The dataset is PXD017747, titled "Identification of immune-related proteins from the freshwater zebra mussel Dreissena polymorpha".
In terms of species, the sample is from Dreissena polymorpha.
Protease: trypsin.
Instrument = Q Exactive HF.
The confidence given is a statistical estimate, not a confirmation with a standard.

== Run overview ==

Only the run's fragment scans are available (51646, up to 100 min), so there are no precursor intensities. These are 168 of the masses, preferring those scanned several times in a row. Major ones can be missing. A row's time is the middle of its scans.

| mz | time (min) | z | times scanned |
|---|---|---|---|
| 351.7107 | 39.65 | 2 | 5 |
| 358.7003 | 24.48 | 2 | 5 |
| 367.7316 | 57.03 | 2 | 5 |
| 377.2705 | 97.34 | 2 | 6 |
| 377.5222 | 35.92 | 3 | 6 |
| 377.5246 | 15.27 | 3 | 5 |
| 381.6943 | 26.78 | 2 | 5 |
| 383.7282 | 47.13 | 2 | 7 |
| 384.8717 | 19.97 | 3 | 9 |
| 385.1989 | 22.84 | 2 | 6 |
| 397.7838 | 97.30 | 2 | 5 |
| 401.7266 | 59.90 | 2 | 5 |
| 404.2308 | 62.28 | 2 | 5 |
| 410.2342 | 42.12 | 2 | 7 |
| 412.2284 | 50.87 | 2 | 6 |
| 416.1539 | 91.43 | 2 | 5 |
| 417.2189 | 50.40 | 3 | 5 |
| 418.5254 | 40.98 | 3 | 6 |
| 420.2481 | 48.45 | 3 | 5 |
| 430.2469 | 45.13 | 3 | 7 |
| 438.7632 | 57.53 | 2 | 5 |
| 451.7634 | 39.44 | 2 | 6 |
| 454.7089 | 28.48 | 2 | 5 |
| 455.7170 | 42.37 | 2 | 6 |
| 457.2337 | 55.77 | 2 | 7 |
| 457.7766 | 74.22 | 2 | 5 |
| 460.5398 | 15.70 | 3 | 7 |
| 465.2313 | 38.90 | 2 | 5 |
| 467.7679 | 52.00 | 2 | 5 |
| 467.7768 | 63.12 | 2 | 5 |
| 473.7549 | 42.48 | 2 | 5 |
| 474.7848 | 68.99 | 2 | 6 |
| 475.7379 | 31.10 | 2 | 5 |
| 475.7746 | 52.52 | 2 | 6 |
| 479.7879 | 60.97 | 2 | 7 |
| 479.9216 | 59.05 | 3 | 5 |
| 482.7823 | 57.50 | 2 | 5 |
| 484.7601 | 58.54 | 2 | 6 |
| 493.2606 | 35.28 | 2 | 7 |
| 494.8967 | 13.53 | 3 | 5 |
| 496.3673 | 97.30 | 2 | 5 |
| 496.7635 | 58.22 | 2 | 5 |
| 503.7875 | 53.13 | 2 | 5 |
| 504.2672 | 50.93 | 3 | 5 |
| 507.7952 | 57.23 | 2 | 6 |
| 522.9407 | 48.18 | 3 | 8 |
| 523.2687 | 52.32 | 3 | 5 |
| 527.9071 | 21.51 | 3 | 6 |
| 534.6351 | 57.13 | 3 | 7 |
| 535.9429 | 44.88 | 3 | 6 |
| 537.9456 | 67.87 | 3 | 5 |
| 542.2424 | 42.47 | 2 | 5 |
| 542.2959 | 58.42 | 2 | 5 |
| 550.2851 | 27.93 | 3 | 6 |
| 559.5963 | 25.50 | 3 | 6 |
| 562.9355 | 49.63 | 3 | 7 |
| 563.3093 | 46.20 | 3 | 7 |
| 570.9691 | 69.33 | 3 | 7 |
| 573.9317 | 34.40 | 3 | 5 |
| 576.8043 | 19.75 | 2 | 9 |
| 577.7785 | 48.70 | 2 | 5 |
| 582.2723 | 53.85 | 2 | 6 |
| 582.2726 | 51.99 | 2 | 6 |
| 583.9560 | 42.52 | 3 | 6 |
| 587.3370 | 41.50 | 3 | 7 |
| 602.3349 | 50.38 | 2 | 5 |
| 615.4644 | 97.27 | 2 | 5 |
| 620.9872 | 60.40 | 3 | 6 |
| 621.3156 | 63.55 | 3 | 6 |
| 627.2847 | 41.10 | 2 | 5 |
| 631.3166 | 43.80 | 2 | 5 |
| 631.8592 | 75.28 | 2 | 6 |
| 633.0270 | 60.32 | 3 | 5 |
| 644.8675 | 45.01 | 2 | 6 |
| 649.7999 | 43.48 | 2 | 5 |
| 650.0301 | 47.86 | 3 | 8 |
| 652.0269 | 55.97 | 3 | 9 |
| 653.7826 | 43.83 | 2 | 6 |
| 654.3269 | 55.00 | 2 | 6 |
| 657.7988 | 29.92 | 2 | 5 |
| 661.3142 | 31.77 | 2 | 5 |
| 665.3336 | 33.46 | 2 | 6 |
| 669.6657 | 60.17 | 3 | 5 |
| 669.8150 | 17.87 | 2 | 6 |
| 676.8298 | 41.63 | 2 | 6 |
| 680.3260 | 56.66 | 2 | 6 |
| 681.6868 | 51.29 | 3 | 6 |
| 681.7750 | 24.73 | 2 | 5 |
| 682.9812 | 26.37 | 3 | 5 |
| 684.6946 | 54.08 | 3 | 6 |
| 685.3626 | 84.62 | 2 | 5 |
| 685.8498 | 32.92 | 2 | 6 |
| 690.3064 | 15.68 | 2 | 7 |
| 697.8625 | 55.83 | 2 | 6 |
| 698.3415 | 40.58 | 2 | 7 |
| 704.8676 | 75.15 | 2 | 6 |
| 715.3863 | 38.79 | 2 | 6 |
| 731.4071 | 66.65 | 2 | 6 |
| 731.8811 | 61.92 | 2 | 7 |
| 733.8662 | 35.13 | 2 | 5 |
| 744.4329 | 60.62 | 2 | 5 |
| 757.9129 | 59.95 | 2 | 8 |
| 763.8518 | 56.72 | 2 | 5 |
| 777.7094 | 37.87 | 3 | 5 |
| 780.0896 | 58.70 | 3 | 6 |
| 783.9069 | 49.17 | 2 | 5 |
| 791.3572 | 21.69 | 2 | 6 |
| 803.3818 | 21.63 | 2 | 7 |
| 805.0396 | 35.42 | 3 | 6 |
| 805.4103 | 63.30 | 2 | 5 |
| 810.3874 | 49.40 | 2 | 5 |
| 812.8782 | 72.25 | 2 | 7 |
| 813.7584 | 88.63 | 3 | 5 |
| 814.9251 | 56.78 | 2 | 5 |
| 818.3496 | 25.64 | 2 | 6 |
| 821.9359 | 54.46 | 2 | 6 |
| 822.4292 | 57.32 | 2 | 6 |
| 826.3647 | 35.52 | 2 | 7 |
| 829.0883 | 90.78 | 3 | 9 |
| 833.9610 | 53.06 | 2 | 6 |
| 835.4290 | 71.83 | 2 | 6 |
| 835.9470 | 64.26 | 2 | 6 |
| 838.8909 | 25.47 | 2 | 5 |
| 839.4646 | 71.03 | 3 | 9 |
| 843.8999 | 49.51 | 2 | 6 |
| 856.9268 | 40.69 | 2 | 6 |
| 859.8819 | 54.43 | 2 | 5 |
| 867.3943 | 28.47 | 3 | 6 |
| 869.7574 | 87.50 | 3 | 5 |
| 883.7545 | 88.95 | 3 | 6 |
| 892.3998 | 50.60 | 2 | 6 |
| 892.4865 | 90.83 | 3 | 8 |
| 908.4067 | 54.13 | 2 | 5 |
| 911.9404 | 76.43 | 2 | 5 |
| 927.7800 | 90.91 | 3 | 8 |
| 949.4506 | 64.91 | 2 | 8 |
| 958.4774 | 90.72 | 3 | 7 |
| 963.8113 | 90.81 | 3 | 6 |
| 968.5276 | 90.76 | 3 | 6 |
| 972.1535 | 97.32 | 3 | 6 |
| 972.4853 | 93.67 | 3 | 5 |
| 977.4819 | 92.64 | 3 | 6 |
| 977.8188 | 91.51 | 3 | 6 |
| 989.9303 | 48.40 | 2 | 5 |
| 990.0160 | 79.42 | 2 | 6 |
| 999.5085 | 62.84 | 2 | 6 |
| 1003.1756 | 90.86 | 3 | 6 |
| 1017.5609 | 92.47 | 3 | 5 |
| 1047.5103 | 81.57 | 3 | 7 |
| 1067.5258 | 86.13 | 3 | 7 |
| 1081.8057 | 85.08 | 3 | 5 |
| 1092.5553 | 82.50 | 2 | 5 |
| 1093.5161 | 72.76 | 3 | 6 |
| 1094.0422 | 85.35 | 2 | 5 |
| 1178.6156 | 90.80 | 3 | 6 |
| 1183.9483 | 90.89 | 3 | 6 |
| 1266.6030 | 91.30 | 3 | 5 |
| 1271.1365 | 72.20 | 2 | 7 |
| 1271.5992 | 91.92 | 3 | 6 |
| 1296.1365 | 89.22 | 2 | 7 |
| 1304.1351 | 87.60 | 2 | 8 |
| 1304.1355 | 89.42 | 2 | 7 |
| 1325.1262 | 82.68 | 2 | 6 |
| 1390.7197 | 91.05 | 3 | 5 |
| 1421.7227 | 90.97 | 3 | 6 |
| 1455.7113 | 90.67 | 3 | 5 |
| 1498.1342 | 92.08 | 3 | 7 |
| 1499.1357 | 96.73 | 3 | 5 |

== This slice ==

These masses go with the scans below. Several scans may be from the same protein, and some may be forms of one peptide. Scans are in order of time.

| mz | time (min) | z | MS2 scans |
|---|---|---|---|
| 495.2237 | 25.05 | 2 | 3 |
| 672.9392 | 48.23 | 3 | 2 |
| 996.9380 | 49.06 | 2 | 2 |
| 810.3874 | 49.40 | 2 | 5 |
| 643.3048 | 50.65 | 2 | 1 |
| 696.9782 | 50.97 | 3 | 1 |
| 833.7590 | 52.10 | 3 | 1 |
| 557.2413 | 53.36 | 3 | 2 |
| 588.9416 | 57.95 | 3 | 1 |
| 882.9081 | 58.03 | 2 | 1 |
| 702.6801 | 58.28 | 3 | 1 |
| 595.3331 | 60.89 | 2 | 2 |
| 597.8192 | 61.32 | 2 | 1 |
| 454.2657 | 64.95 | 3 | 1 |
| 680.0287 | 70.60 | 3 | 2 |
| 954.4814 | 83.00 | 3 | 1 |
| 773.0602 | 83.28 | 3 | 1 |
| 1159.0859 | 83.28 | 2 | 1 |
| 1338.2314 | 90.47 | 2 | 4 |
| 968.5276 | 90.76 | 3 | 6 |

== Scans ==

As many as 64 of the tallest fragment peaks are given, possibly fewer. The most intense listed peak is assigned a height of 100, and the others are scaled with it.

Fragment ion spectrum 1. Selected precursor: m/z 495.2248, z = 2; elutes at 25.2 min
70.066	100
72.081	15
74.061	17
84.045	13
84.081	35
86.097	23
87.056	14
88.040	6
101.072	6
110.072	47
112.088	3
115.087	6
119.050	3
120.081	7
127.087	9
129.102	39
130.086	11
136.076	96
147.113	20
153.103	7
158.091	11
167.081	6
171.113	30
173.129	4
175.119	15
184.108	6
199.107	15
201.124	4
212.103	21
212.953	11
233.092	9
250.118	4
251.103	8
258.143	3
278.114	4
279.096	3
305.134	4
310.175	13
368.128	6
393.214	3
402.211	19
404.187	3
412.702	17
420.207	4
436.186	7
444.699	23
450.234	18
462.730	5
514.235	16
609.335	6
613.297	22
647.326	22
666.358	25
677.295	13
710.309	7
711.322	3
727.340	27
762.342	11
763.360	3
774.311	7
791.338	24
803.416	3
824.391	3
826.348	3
Candidates, best first:
* TPNYGM(+15.99)YK, near certain, 99%
Peak annotations:
70.07  imm. P
136.08  imm. Y
129.10  y1-H2O
84.08  imm. K-NH3
171.11  a2
727.34  y6-CH4SO
791.34  y6
444.70  y7^2
613.30  y5-CH4SO
212.10  int. PN
147.11  y1
450.23  y4-CH4SO
412.70  y7-CH4SO^2
74.06  a1
514.24  y4
199.11  b2
87.06  imm. N
677.30  y5
310.18  y2
130.09  y1-NH3
436.19  y7-NH3^2
774.31  y6-NH3
184.11  int. PN-CO
368.13  int. YGM(+15.99)
278.11  int. NY
250.12  int. NY-CO
824.39  y7-CH4SO
393.21  y3-CH4SO

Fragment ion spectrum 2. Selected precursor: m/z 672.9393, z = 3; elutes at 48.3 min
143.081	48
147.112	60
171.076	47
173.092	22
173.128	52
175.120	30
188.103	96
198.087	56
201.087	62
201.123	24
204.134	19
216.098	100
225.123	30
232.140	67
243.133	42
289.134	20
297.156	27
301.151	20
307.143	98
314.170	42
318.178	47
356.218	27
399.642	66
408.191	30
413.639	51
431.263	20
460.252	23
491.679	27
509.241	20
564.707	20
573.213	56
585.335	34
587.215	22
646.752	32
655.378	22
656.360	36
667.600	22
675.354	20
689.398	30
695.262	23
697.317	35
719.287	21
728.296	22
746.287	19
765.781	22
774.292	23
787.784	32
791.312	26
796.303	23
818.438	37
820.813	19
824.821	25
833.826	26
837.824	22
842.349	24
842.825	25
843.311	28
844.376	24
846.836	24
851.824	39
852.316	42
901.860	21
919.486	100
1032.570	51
Candidates, best first:
* NTVSC(+57.02)PEPSYFSTTTC(+57.02)K with a calcium ion in place of two protons (+37.947 Da) (unlocalised), very likely, 90%
Peak annotations:
216.10  b2
307.14  y2
188.10  a2
147.11  y1
198.09  b2-H2O
851.82  y14^2
697.32  y6
408.19  y3
843.31  y14-NH3^2
297.16  b3-H2O
842.83  y14-H2O^2
844.38  y7
728.30  y12^2
719.29  y12-H2O^2
509.24  y4
289.13  y2-H2O

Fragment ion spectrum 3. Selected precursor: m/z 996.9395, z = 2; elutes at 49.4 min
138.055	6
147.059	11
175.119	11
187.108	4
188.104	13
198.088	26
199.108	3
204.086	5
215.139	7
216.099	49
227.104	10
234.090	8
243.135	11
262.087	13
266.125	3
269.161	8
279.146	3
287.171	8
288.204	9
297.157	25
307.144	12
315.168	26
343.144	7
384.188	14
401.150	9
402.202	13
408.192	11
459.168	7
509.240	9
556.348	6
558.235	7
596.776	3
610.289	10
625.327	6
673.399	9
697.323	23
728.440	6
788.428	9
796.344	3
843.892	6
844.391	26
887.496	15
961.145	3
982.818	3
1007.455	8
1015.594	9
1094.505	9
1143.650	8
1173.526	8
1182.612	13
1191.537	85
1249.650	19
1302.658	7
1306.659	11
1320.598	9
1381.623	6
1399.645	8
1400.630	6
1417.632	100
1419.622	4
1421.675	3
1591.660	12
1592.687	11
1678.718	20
Relative to scan 2, this peptide measures about 23.93 Da lighter. The peaks in common include that scan's b2, y2, y3, y4, y6 and y7.
Candidates, best first:
* NTVSC(+71.04)PEPSYFSTTTC(+57.02)K, very likely, 90%
Peak annotations:
1417.63  y12
1191.54  y10
216.10  b2
844.39  y7
198.09  b2-H2O
315.17  b3
297.16  b3-H2O
697.32  y6
1678.72  y14
384.19  b4-H2O
262.09  int. SC(+71.04)
188.10  a2
402.20  b4
1591.66  y13
307.14  y2
408.19  y3
610.29  y5
227.10  int. PE
1320.60  y11
509.24  y4
401.15  int. C(+71.04)PE
1173.53  y10-H2O
234.09  int. SC(+71.04)-CO
287.17  a3
1007.46  y8
558.24  b5-H2O
187.11  int. VS
199.11  int. PE-CO
796.34  y13^2

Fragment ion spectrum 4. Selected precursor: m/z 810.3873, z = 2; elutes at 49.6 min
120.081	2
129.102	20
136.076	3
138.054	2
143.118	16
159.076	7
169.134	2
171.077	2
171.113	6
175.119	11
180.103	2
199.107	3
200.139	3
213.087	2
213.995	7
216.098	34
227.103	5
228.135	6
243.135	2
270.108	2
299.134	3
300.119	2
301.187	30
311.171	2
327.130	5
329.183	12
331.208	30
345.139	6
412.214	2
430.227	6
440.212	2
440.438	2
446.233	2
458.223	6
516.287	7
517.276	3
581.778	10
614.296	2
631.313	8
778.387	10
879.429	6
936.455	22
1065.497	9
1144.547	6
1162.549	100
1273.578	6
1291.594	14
Candidates, best first:
* AKEELNEM(+15.99)NVK(+27.99)DR, long shot, 30%
Peak annotations:
1162.55  y9
301.19  a3
1291.59  y10
329.18  b3
175.12  y1
581.78  y9^2
778.39  parent-CH4SO^2
1273.58  y10-H2O
1144.55  y9-H2O
430.23  a4
228.14  int. LN
458.22  b4
200.14  b2
440.21  b4-H2O
243.14  int. EL
311.17  b3-H2O
446.23  y3

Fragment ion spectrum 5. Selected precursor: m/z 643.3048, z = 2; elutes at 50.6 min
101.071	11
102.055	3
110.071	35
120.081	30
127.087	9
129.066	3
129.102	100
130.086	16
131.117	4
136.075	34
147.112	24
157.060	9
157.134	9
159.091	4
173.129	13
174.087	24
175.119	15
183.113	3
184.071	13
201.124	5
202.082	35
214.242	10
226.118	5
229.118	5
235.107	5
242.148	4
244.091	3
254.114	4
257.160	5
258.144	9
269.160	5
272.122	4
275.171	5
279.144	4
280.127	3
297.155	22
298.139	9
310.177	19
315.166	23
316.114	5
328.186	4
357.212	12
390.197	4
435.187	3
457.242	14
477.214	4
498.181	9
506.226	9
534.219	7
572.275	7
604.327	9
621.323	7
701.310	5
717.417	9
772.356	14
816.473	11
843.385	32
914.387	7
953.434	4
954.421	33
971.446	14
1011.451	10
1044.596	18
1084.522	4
Candidates, best first:
* NSIQAAEDFYK, near certain, 99%
Peak annotations:
129.10  y1-H2O
202.08  b2
136.08  imm. Y
954.42  y8-NH3
843.39  y7
120.08  imm. F
174.09  a2
147.11  y1
315.17  b3
297.16  b3-H2O
310.18  y2
130.09  y1-NH3
457.24  y3
971.45  y8
772.36  y6
173.13  int. SI-CO
184.07  b2-H2O
101.07  imm. Q
298.14  b3-NH3
572.28  y4
201.12  int. SI
701.31  y5
316.11  int. AED
254.11  int. AAE-H2O
953.43  y8-H2O
1084.52  y9
272.12  int. AAE
242.15  int. IQ
477.21  y8-H2O^2
102.06  imm. E
183.11  int. SI-H2O

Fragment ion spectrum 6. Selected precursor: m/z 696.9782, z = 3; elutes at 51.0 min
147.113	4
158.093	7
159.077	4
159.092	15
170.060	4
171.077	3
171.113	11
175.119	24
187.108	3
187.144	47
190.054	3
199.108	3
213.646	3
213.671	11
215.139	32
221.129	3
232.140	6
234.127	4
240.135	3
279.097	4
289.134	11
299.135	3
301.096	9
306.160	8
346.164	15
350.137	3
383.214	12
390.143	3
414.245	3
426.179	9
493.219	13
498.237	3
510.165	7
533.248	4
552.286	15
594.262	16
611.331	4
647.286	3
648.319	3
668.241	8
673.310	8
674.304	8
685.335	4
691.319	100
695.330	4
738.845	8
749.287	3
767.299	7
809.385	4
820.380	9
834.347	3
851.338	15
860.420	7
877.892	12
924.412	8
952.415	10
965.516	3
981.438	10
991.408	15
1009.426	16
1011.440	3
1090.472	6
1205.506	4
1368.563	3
Candidates, best first:
* WFDYSGNDGYESPRPAAR selected as M+1, very likely, 90%
Peak annotations:
175.12  y1
159.09  imm. W
552.29  y10^2
877.89  y16^2
820.38  y15^2
306.16  a2
738.85  y14^2
158.09  y1-NH3
695.33  y13^2
414.25  y4

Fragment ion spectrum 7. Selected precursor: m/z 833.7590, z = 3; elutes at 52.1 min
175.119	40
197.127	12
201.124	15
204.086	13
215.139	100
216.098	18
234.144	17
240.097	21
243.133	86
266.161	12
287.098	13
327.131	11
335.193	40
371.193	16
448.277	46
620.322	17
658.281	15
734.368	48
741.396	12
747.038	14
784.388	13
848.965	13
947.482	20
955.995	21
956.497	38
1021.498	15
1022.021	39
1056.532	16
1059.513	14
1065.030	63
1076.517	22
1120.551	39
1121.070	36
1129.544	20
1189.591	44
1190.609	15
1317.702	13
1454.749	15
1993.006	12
Candidates, best first:
* IEQSMTNLQHKLENVNGDLTSK, near certain, 99%
Peak annotations:
215.14  a2
243.13  b2
1065.03  y19^2
734.37  y7
448.28  y4
1189.59  y11
335.19  y3
1120.55  y20-NH3^2
956.50  y17^2 13C
1076.52  y10
956.00  y17^2
947.48  y9
216.10  int. QS
234.14  y2
620.32  y6
371.19  b3
1056.53  y19-NH3^2
1454.75  y13
1059.51  y10-NH3
287.10  int. NGD
1317.70  y12
266.16  int. HK

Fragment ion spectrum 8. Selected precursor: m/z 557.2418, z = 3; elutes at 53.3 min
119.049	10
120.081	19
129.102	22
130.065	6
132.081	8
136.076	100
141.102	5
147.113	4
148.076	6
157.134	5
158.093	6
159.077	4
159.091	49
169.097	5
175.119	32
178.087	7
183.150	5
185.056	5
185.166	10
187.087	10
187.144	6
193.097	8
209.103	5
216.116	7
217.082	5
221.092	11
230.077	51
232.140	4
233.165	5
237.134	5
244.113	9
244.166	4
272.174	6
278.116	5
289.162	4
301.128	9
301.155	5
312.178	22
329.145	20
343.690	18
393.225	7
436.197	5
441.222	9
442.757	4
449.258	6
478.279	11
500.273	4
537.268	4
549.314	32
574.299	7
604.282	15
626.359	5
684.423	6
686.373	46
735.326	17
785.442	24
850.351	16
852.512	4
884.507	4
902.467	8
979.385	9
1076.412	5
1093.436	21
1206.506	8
Candidates, best first:
* YGGWINEDMYEHR, near certain, 99%
Peak annotations:
136.08  imm. Y
159.09  imm. W
175.12  y1
312.18  y2
1093.44  y8
735.33  y5
850.35  y6
604.28  y4
221.09  b2
979.39  y7
301.13  int. GGW
441.22  y3
193.10  a2
1206.51  y9
158.09  y1-NH3
278.12  b3
1076.41  y8-NH3

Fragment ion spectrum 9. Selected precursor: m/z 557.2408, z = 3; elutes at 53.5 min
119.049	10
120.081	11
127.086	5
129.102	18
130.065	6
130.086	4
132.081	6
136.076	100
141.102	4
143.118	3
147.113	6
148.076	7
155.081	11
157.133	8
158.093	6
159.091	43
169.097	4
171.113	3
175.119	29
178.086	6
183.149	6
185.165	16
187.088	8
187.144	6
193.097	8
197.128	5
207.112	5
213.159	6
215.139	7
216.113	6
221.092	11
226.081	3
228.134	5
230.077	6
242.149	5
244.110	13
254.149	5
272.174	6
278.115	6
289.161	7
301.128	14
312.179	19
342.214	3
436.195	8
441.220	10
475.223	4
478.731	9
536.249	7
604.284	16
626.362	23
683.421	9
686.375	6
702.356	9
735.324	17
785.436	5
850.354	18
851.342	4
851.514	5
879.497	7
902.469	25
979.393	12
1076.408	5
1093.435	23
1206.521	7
The same precursor as scan 8 and at about the same time. Recurring here: scan 8's y2, y3, y4, y5, y6, y7, y8 and y9.
Candidates, best first:
* YGGWINEDMYEHR, near certain, 99%
Peak annotations:
136.08  imm. Y
159.09  imm. W
175.12  y1
1093.44  y8
312.18  y2
850.35  y6
735.32  y5
604.28  y4
301.13  int. GGW
244.11  int. GW
979.39  y7
221.09  b2
441.22  y3
193.10  a2
1206.52  y9
158.09  y1-NH3
216.11  int. GW-CO
278.12  b3
1076.41  y8-NH3
228.13  int. IN

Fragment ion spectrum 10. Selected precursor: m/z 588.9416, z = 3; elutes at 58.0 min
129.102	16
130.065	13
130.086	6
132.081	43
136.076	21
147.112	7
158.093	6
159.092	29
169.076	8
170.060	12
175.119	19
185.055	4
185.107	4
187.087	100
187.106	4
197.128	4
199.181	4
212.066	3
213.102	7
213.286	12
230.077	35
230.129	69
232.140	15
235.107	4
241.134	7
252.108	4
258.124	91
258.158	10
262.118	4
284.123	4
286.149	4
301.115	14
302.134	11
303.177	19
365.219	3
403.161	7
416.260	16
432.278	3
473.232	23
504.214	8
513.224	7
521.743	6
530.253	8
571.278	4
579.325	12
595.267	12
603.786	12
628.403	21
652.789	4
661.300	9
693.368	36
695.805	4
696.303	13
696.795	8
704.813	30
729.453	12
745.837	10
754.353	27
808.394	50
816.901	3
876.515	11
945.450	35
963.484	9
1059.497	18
Candidates, best first:
* AWVSDFNHDNYLAGR, near certain, 99%
Peak annotations:
258.12  b2
230.13  a2
808.39  y7
693.37  y6
945.45  y8
230.08  int. DN
704.81  y12^2
159.09  imm. W
754.35  y13^2
473.23  y8^2
136.08  imm. Y
303.18  y3
175.12  y1
1059.50  y9
416.26  y4
232.14  y2
696.30  y12-NH3^2
595.27  y10-NH3^2
603.79  y10^2
579.33  y5
302.13  int. VSD
745.84  y13-NH3^2
661.30  y11^2
530.25  y9^2
521.74  y9-NH3^2
158.09  y1-NH3
187.11  int. VS
252.11  int. NH
652.79  y11-NH3^2
286.15  y3-NH3
284.12  int. VSD-H2O
695.81  y12-H2O^2
262.12  int. FN

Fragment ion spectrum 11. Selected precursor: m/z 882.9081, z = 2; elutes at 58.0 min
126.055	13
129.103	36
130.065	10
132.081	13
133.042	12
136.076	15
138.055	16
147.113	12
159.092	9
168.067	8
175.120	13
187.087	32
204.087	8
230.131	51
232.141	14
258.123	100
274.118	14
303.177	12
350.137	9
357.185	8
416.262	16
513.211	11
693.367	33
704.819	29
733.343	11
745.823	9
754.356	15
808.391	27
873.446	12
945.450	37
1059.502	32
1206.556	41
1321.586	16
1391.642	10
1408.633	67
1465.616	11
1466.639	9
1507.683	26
The same neutral mass as scan 10, at another charge and at about the same time. The peaks in common include that scan's y3, y4, y6, y7, y8, y9, y12^2 and y13^2.
Candidates, best first:
* AWVSDFNHDNYLAGR, near certain, 99%
Peak annotations:
258.12  b2
1408.63  y12
230.13  a2
1206.56  y10
945.45  y8
693.37  y6
1059.50  y9
704.82  y12^2
808.39  y7
1507.68  y13
1321.59  y11
416.26  y4
136.08  imm. Y
754.36  y13^2
232.14  y2
175.12  y1
303.18  y3
350.14  int. SDF
159.09  imm. W
745.82  y13-NH3^2

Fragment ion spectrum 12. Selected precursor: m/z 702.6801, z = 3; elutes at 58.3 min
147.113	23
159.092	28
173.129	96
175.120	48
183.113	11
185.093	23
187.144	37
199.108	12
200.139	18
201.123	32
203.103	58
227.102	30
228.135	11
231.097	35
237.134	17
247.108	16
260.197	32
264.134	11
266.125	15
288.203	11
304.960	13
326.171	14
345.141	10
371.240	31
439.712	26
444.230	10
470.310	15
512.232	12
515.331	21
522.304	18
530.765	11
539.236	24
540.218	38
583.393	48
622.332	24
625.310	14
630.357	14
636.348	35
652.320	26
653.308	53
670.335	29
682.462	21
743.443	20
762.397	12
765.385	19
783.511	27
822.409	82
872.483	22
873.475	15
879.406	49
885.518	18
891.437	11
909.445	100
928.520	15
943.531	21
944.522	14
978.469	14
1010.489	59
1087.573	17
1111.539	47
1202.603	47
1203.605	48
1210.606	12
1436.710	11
Candidates, best first:
* QYGAHLPEVTTSGENSFLR, near certain, 99%
Peak annotations:
909.45  y8
173.13  int. VT-CO
822.41  y7
1010.49  y9
203.10  int. TT
653.31  b6-NH3
879.41  b8-NH3
175.12  y1
1111.54  y10
540.22  b5-NH3
636.35  y5
201.12  int. VT
227.10  int. PE
670.34  b6
652.32  b6-H2O
439.71  b8-H2O^2
539.24  b5-H2O
185.09  int. TT-H2O
765.39  y6
522.30  y4
266.13  int. GAH
978.47  b9-NH3
326.17  int. PEV
199.11  int. PE-CO
1210.61  y11
891.44  y8-H2O
264.13  a2
183.11  int. VT-H2O
1436.71  y13
288.20  y2
Probable co-eluting peptide: VHATGGVWDEGSQTVIVPVR, 3+, precursor 703.04. Ions: b2 237.13, y3 371.24, y4 470.31, y5 583.39, b7 622.33, y6 682.46, y7 783.51

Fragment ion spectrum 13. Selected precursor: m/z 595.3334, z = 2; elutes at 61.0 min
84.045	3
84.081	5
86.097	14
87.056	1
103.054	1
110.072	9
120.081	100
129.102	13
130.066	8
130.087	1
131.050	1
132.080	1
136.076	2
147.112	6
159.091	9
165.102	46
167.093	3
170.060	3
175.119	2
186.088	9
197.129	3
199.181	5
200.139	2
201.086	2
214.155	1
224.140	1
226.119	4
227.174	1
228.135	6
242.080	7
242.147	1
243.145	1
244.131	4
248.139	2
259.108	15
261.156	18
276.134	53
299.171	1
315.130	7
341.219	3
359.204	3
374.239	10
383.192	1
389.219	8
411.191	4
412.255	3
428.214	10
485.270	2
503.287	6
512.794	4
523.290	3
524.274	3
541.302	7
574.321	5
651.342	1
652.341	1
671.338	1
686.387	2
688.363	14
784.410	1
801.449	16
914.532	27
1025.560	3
Candidates, best first:
* FQLLNAEINK, near certain, 99%
Peak annotations:
120.08  imm. F
276.13  b2
914.53  y8
261.16  y2
801.45  y7
259.11  b2-NH3
688.36  y6
86.10  imm. L/I
129.10  y1-H2O
428.21  int. LNAE
374.24  y3
186.09  int. NA
389.22  b3
315.13  int. NAE
503.29  y4
147.11  y1
228.14  int. LN
574.32  y5
199.18  int. LL-CO
84.08  imm. K-NH3
512.79  y9-H2O^2
244.13  y2-NH3
341.22  int. LLN
412.26  int. LLNA
84.05  imm. E-H2O
248.14  a2
485.27  y4-H2O
201.09  int. AE
200.14  int. LN-CO
299.17  int. LNA
243.15  y2-H2O
130.09  y1-NH3
227.17  int. LL
671.34  y6-NH3
87.06  imm. N

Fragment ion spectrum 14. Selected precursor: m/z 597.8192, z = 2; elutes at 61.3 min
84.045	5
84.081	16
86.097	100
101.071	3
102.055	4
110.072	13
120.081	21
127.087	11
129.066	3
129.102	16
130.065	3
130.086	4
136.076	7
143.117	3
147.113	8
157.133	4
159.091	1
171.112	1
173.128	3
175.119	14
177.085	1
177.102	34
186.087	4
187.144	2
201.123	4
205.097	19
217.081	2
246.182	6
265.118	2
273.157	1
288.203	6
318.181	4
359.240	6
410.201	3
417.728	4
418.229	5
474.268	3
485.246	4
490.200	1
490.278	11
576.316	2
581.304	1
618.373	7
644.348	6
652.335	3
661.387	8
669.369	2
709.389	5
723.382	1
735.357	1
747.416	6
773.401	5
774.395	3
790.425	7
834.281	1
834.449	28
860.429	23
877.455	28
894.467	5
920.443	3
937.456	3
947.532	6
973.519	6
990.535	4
Candidates, best first:
* GFISEK(+43.01)MALR, very likely, 90%
Peak annotations:
86.10  imm. L/I
177.10  a2
877.46  y7
860.43  y7-NH3
120.08  imm. F
205.10  b2
175.12  y1
490.28  y4
661.39  y5
790.43  y6
359.24  y3
644.35  y5-NH3
973.52  y8-NH3
288.20  y2
773.40  y6-NH3
84.05  imm. E-H2O
201.12  int. IS
990.54  y8
102.06  imm. E
318.18  b3
173.13  int. IS-CO
217.08  int. SE

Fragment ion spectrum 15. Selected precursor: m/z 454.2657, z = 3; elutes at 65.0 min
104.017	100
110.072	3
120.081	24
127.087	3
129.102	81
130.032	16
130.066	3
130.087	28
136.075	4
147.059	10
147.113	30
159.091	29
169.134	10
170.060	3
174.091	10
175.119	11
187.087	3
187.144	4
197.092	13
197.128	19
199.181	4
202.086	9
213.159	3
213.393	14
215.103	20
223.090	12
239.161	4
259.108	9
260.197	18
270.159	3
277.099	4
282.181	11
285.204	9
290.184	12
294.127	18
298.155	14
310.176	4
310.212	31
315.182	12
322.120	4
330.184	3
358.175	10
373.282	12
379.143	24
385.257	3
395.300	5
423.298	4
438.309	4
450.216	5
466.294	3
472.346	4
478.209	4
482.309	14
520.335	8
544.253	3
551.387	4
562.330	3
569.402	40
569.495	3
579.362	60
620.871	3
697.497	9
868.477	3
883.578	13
Candidates, best first:
* C(+71.04)FGVWKPVLLK, likely, 70%
Peak annotations:
129.10  y1-H2O
569.40  y5
310.21  int. PVL
147.11  y1
159.09  imm. W
130.09  y1-NH3
120.08  imm. F
379.14  b3
294.13  a2
260.20  y2
883.58  y7
373.28  y3
147.06  a1
697.50  y6
285.20  y5^2
520.34  y9^2
450.22  a4
187.14  y3^2
322.12  b2
423.30  int. PVLL
438.31  int. KPVL
478.21  b4
472.35  y4

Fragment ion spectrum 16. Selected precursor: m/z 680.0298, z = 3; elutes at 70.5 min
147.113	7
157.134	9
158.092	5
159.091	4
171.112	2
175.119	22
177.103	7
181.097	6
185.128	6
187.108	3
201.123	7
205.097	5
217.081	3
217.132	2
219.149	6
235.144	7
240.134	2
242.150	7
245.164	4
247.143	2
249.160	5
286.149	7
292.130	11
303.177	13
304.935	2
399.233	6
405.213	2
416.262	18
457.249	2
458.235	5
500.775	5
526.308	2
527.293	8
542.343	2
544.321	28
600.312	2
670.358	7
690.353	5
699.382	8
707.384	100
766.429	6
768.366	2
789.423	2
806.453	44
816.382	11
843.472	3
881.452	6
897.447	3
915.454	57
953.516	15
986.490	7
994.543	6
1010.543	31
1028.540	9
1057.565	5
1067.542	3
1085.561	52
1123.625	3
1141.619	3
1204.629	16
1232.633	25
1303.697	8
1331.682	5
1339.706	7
Candidates, best first:
* VSNWIVTDLGFVYQLQR, likely, 75%
Peak annotations:
707.38  y5
915.45  b8
1085.56  b10
806.45  y6
1010.54  y8
544.32  y4
1232.63  b11
175.12  y1
416.26  y3
1204.63  a11
953.52  y7
303.18  y2
292.13  int. YQ
1028.54  b9
527.29  y4-NH3
699.38  b6
242.15  int. QL
177.10  int. GF-CO
670.36  y11^2
1339.71  y11
286.15  y2-NH3
201.12  int. VT
219.15  int. FV-CO
399.23  y3-NH3
205.10  int. GF
690.35  y5-NH3
1057.57  a10
158.09  y1-NH3
159.09  imm. W
1123.63  y9
187.11  b2
897.45  b8-H2O
1067.54  b10-H2O
217.08  int. TD
405.21  int. YQL
526.31  y4-H2O
600.31  b5
789.42  y6-NH3
171.11  int. LG
247.14  int. FV

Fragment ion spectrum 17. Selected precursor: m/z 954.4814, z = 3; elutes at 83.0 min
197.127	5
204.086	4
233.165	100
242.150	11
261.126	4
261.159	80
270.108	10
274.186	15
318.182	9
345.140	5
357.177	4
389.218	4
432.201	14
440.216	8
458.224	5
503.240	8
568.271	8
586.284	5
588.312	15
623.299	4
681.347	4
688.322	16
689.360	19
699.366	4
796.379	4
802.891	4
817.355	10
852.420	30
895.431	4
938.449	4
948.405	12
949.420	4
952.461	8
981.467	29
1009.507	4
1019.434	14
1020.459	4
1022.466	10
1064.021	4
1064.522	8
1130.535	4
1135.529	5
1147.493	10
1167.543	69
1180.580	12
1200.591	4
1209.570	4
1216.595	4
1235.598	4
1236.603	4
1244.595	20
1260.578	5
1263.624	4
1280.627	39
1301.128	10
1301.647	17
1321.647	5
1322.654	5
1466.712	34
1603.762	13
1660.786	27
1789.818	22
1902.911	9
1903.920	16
Candidates, best first:
* IFLGATDQLIEGHWIWEYTGQEVR, near certain, 99%
Peak annotations:
233.17  a2
261.16  b2
1167.54  y9
1280.63  y10
1466.71  y11
852.42  y7
981.47  y8
1660.79  y13
1789.82  y14
1244.60  y21^2
689.36  y6
1903.92  y15 13C
274.19  y2
588.31  y5
1603.76  y12
1180.58  y19^2
242.15  int. QL
1301.13  y22^2
318.18  int. FLG
1902.91  y15
1064.52  y17-NH3^2 13C
345.14  int. TDQ
458.22  int. TDQL
357.18  int. DQL
389.22  int. FLGA
895.43  y14^2
1235.60  y21-H2O^2
1064.02  y17-NH3^2
1263.62  y10-NH3

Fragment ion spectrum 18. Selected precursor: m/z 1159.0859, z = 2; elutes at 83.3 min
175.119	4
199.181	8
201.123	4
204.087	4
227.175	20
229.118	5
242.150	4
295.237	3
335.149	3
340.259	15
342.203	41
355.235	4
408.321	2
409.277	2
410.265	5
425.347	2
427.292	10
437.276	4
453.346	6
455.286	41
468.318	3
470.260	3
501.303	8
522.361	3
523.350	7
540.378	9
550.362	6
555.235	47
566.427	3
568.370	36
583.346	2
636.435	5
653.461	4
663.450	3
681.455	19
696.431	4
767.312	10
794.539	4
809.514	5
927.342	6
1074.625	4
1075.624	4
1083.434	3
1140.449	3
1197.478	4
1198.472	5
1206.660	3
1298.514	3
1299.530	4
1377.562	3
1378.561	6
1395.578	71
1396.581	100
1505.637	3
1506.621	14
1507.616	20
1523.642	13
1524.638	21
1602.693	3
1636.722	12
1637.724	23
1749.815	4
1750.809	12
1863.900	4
Candidates, best first:
* LLDILLLQPTGGGVC(+57.02)PDGYC(+57.02)R, near certain, 99%
Peak annotations:
1396.58  y13 13C
1395.58  y13
555.24  y4
455.29  b4
342.20  b3
568.37  b5
1637.72  y15 13C
1524.64  y14 13C
227.18  b2
1507.62  y14-NH3 13C
681.46  b6
340.26  int. ILL
1506.62  y14-NH3
1523.64  y14
1636.72  y15
427.29  a4
767.31  y6
540.38  a5
199.18  a2
550.36  b5-H2O
927.34  y7
453.35  int. ILLL
1378.56  y13-NH3
1198.47  y11 13C
229.12  int. LD
437.28  b4-H2O
794.54  b7
1197.48  y11
355.24  int. LLQ
175.12  y1
653.46  a6
1749.82  y16
201.12  int. LD-CO
242.15  int. LQ
1298.51  y12
1505.64  y14-H2O
1140.45  y10
335.15  y2
1083.43  y9
1377.56  y13-H2O
663.45  b6-H2O
468.32  int. LLLQ

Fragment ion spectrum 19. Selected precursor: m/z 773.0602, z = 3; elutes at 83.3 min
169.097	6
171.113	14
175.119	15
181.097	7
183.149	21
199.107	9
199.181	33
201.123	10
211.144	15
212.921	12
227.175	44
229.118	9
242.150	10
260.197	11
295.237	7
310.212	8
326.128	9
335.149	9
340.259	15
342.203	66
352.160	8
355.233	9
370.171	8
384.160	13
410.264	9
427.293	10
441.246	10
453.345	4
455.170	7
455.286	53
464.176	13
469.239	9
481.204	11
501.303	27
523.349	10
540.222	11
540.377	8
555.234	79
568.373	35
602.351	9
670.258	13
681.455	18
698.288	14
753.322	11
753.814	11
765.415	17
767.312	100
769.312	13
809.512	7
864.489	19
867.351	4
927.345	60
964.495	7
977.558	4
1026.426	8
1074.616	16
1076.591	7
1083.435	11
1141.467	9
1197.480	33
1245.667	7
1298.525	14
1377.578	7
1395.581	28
Same neutral mass as scan 18, at another charge and at about the same time. Shared peaks include scan 18's y2, y4, y6, y7, y9, y11, y12 and y13.
Candidates, best first:
* LLDILLLQPTGGGVC(+57.02)PDGYC(+57.02)R, near certain, 99%
Peak annotations:
767.31  y6
555.23  y4
342.20  b3
927.35  y7
455.29  b4
227.18  b2
568.37  b5
199.18  a2
1197.48  y11
1395.58  y13
681.46  b6
340.26  int. ILL
175.12  y1
698.29  y13^2
1298.53  y12
171.11  int. PT-CO
384.16  y6^2
464.18  y7^2
670.26  y5
1083.44  y9
753.32  y14-H2O^2
753.81  y14-NH3^2
201.12  int. LD-CO
427.29  a4
242.15  int. LQ
229.12  int. LD
469.24  int. PTGGGV
199.11  int. PT
335.15  y2
355.23  int. LLQ
540.38  a5
370.17  int. PTGGG
455.17  y7-H2O^2
181.10  int. PT-H2O
1377.58  y13-H2O
453.35  int. ILLL

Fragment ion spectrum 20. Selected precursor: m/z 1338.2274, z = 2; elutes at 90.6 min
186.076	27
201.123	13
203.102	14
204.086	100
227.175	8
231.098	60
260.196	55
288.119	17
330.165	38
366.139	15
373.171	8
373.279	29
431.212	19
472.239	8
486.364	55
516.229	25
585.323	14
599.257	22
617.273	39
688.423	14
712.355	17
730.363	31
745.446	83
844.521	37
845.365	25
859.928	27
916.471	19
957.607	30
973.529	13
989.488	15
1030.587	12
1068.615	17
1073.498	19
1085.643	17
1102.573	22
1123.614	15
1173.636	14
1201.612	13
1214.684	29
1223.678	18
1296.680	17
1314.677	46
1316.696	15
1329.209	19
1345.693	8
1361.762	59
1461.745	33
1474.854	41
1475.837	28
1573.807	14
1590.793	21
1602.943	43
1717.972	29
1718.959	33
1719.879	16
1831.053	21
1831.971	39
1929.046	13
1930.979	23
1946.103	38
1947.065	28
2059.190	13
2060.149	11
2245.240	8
Candidates, best first:
* TEVTGEIDLDKLFEQLVGSDLILK, near certain, 99%
Peak annotations:
745.45  y7
231.10  b2
1361.76  y12
486.36  y4
260.20  y2
1314.68  b12
1602.94  y14
1474.85  y13
617.27  b6
330.17  b3
1946.10  y17
844.52  y8
1461.75  b13
730.36  b7
957.61  y9
373.28  y3
1717.97  y15
1214.68  y11
859.93  b15^2
1930.98  b17
599.26  b6-H2O
1831.05  y16
1590.79  b14
916.47  b16^2
1073.50  b10
1329.21  parent-H2O^2
431.21  b4
1085.64  y10
712.36  b7-H2O
1068.62  y10-NH3
1296.68  b12-H2O
288.12  int. TGE
203.10  a2
1173.64  y21^2
688.42  y6
201.12  int. VT
973.53  y17^2
1201.61  b11
1929.05  y17-NH3
2059.19  y18
373.17  int. GSDL
227.18  int. LI
472.24  int. DLDK
2245.24  y20

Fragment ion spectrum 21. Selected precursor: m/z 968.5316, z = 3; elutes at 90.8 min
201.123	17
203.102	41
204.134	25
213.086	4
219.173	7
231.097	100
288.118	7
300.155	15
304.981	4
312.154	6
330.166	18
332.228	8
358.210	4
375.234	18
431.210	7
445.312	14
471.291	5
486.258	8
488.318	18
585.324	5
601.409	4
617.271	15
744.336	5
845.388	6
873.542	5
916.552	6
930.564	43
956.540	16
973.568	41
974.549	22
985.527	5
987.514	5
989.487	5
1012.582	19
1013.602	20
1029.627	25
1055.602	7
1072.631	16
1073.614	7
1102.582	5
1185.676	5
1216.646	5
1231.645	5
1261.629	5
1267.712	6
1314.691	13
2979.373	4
Relative to scan 20, this peptide measures about 228.13 Da heavier. Shared peaks include scan 20's b2, b3, b4, b6 and b12. Shifted by that mass: scan 20's y2 to 488.32 (y4 here), y3 to 601.41 (y5 here), y6 to 916.55 (y8 here), y7 to 973.57 (y9 here), y8 to 1072.63 (y10 here).
Candidates, best first:
* TEVTGEIDLDKLFEQLVGSDLILK(+43.01)GK, very likely, 90%
Peak annotations:
231.10  b2
203.10  a2
973.57  y9
204.13  y2
330.17  b3
375.23  y3
488.32  y4
201.12  int. VT
956.54  y9-NH3
1072.63  y10
300.16  int. GEI
617.27  b6
1314.69  b12
1055.60  y10-NH3
288.12  int. TGE
431.21  b4
312.15  b3-H2O
916.55  y8
845.39  b8
471.29  y4-NH3
601.41  y5
358.21  y3-NH3
213.09  b2-H2O

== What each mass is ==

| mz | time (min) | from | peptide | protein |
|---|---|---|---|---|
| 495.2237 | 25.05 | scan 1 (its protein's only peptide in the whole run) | TPNYGM(+15.99)YK | Cellulase (A0A9D4CH08) (rests on one peptide) |
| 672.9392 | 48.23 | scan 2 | NTVSC(+57.02)PEPSYFSTTTC(+57.02)K and a calcium ion in place of two protons (+37.947 Da), position not fixed by the fragments | Platelet-derived growth factor (PDGF) family profile domain-containing protein (A0A9D4QTC7) |
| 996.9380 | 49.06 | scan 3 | NTVSC(+71.04)PEPSYFSTTTC(+57.02)K | Platelet-derived growth factor (PDGF) family profile domain-containing protein (A0A9D4QTC7) |
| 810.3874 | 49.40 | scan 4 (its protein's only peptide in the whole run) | AKEELNEM(+15.99)NVK(+27.99)DR (only a guess) | CRAL-TRIO domain-containing protein (A0A9D4G0U3), if the peptide is right (rests on one peptide) |
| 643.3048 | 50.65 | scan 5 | NSIQAAEDFYK | C-type lectin domain-containing protein (A0A9D4LHW8) |
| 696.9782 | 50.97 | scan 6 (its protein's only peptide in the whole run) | WFDYSGNDGYESPRPAAR selected as M+1 | Uncharacterized protein (A0A9D4G087) (rests on one peptide) |
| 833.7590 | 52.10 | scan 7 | IEQSMTNLQHKLENVNGDLTSK | C-type lectin domain-containing protein (A0A9D4LHW8) |
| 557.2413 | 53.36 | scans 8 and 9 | YGGWINEDMYEHR | C-type lectin domain-containing protein (A0A9D4LFZ7) |
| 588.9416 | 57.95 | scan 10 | AWVSDFNHDNYLAGR | Peptidase M20 dimerisation domain-containing protein (A0A9D4RS62) |
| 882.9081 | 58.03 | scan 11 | AWVSDFNHDNYLAGR | Peptidase M20 dimerisation domain-containing protein (A0A9D4RS62) |
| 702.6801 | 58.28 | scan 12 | QYGAHLPEVTTSGENSFLR | C-type lectin domain-containing protein (A0A9D4LHW8) |
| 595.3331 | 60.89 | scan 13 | FQLLNAEINK | C-type lectin domain-containing protein (A0A9D4LHW8) |
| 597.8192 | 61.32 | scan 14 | GFISEK(+43.01)MALR | C-type lectin domain-containing protein (A0A9D4LHW8) |
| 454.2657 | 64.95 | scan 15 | C(+71.04)FGVWKPVLLK (uncertain) | Platelet-derived growth factor (PDGF) family profile domain-containing protein (A0A9D4QTC7), if the peptide is right |
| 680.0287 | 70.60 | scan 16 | VSNWIVTDLGFVYQLQR (uncertain) | - |
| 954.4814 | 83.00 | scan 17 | IFLGATDQLIEGHWIWEYTGQEVR | C-type lectin domain-containing protein (A0A9D4LHW8) |
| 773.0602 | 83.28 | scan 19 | LLDILLLQPTGGGVC(+57.02)PDGYC(+57.02)R | C-type lectin domain-containing protein (A0A9D4LFZ7) |
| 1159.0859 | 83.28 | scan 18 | LLDILLLQPTGGGVC(+57.02)PDGYC(+57.02)R | C-type lectin domain-containing protein (A0A9D4LFZ7) |
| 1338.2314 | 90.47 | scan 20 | TEVTGEIDLDKLFEQLVGSDLILK | Platelet-derived growth factor (PDGF) family profile domain-containing protein (A0A9D4QTC7) |
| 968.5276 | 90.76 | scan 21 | TEVTGEIDLDKLFEQLVGSDLILK(+43.01)GK | Platelet-derived growth factor (PDGF) family profile domain-containing protein (A0A9D4QTC7) |

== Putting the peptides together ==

- Scans 2, 3, 20 and 21: 3 peptides of Platelet-derived growth factor (PDGF) family profile domain-containing protein (DPMN_116218, A0A9D4QTC7). These scans cover residues 218-234 and 239-264 of its 363 residues. Scan 15 may belong here too.
- Scans 5, 7, 12, 13, 14 and 17: 6 peptides of C-type lectin domain-containing protein (DPMN_100978, A0A9D4LHW8). These scans cover residues 87-97, 102-111, 117-148, 242-260 and 272-295 of its 340 residues.
- Scans 8, 9, 18 and 19: 2 peptides of C-type lectin domain-containing protein (DPMN_099163, A0A9D4LFZ7). These scans cover residues 21-41 and 188-200 of its 209 residues.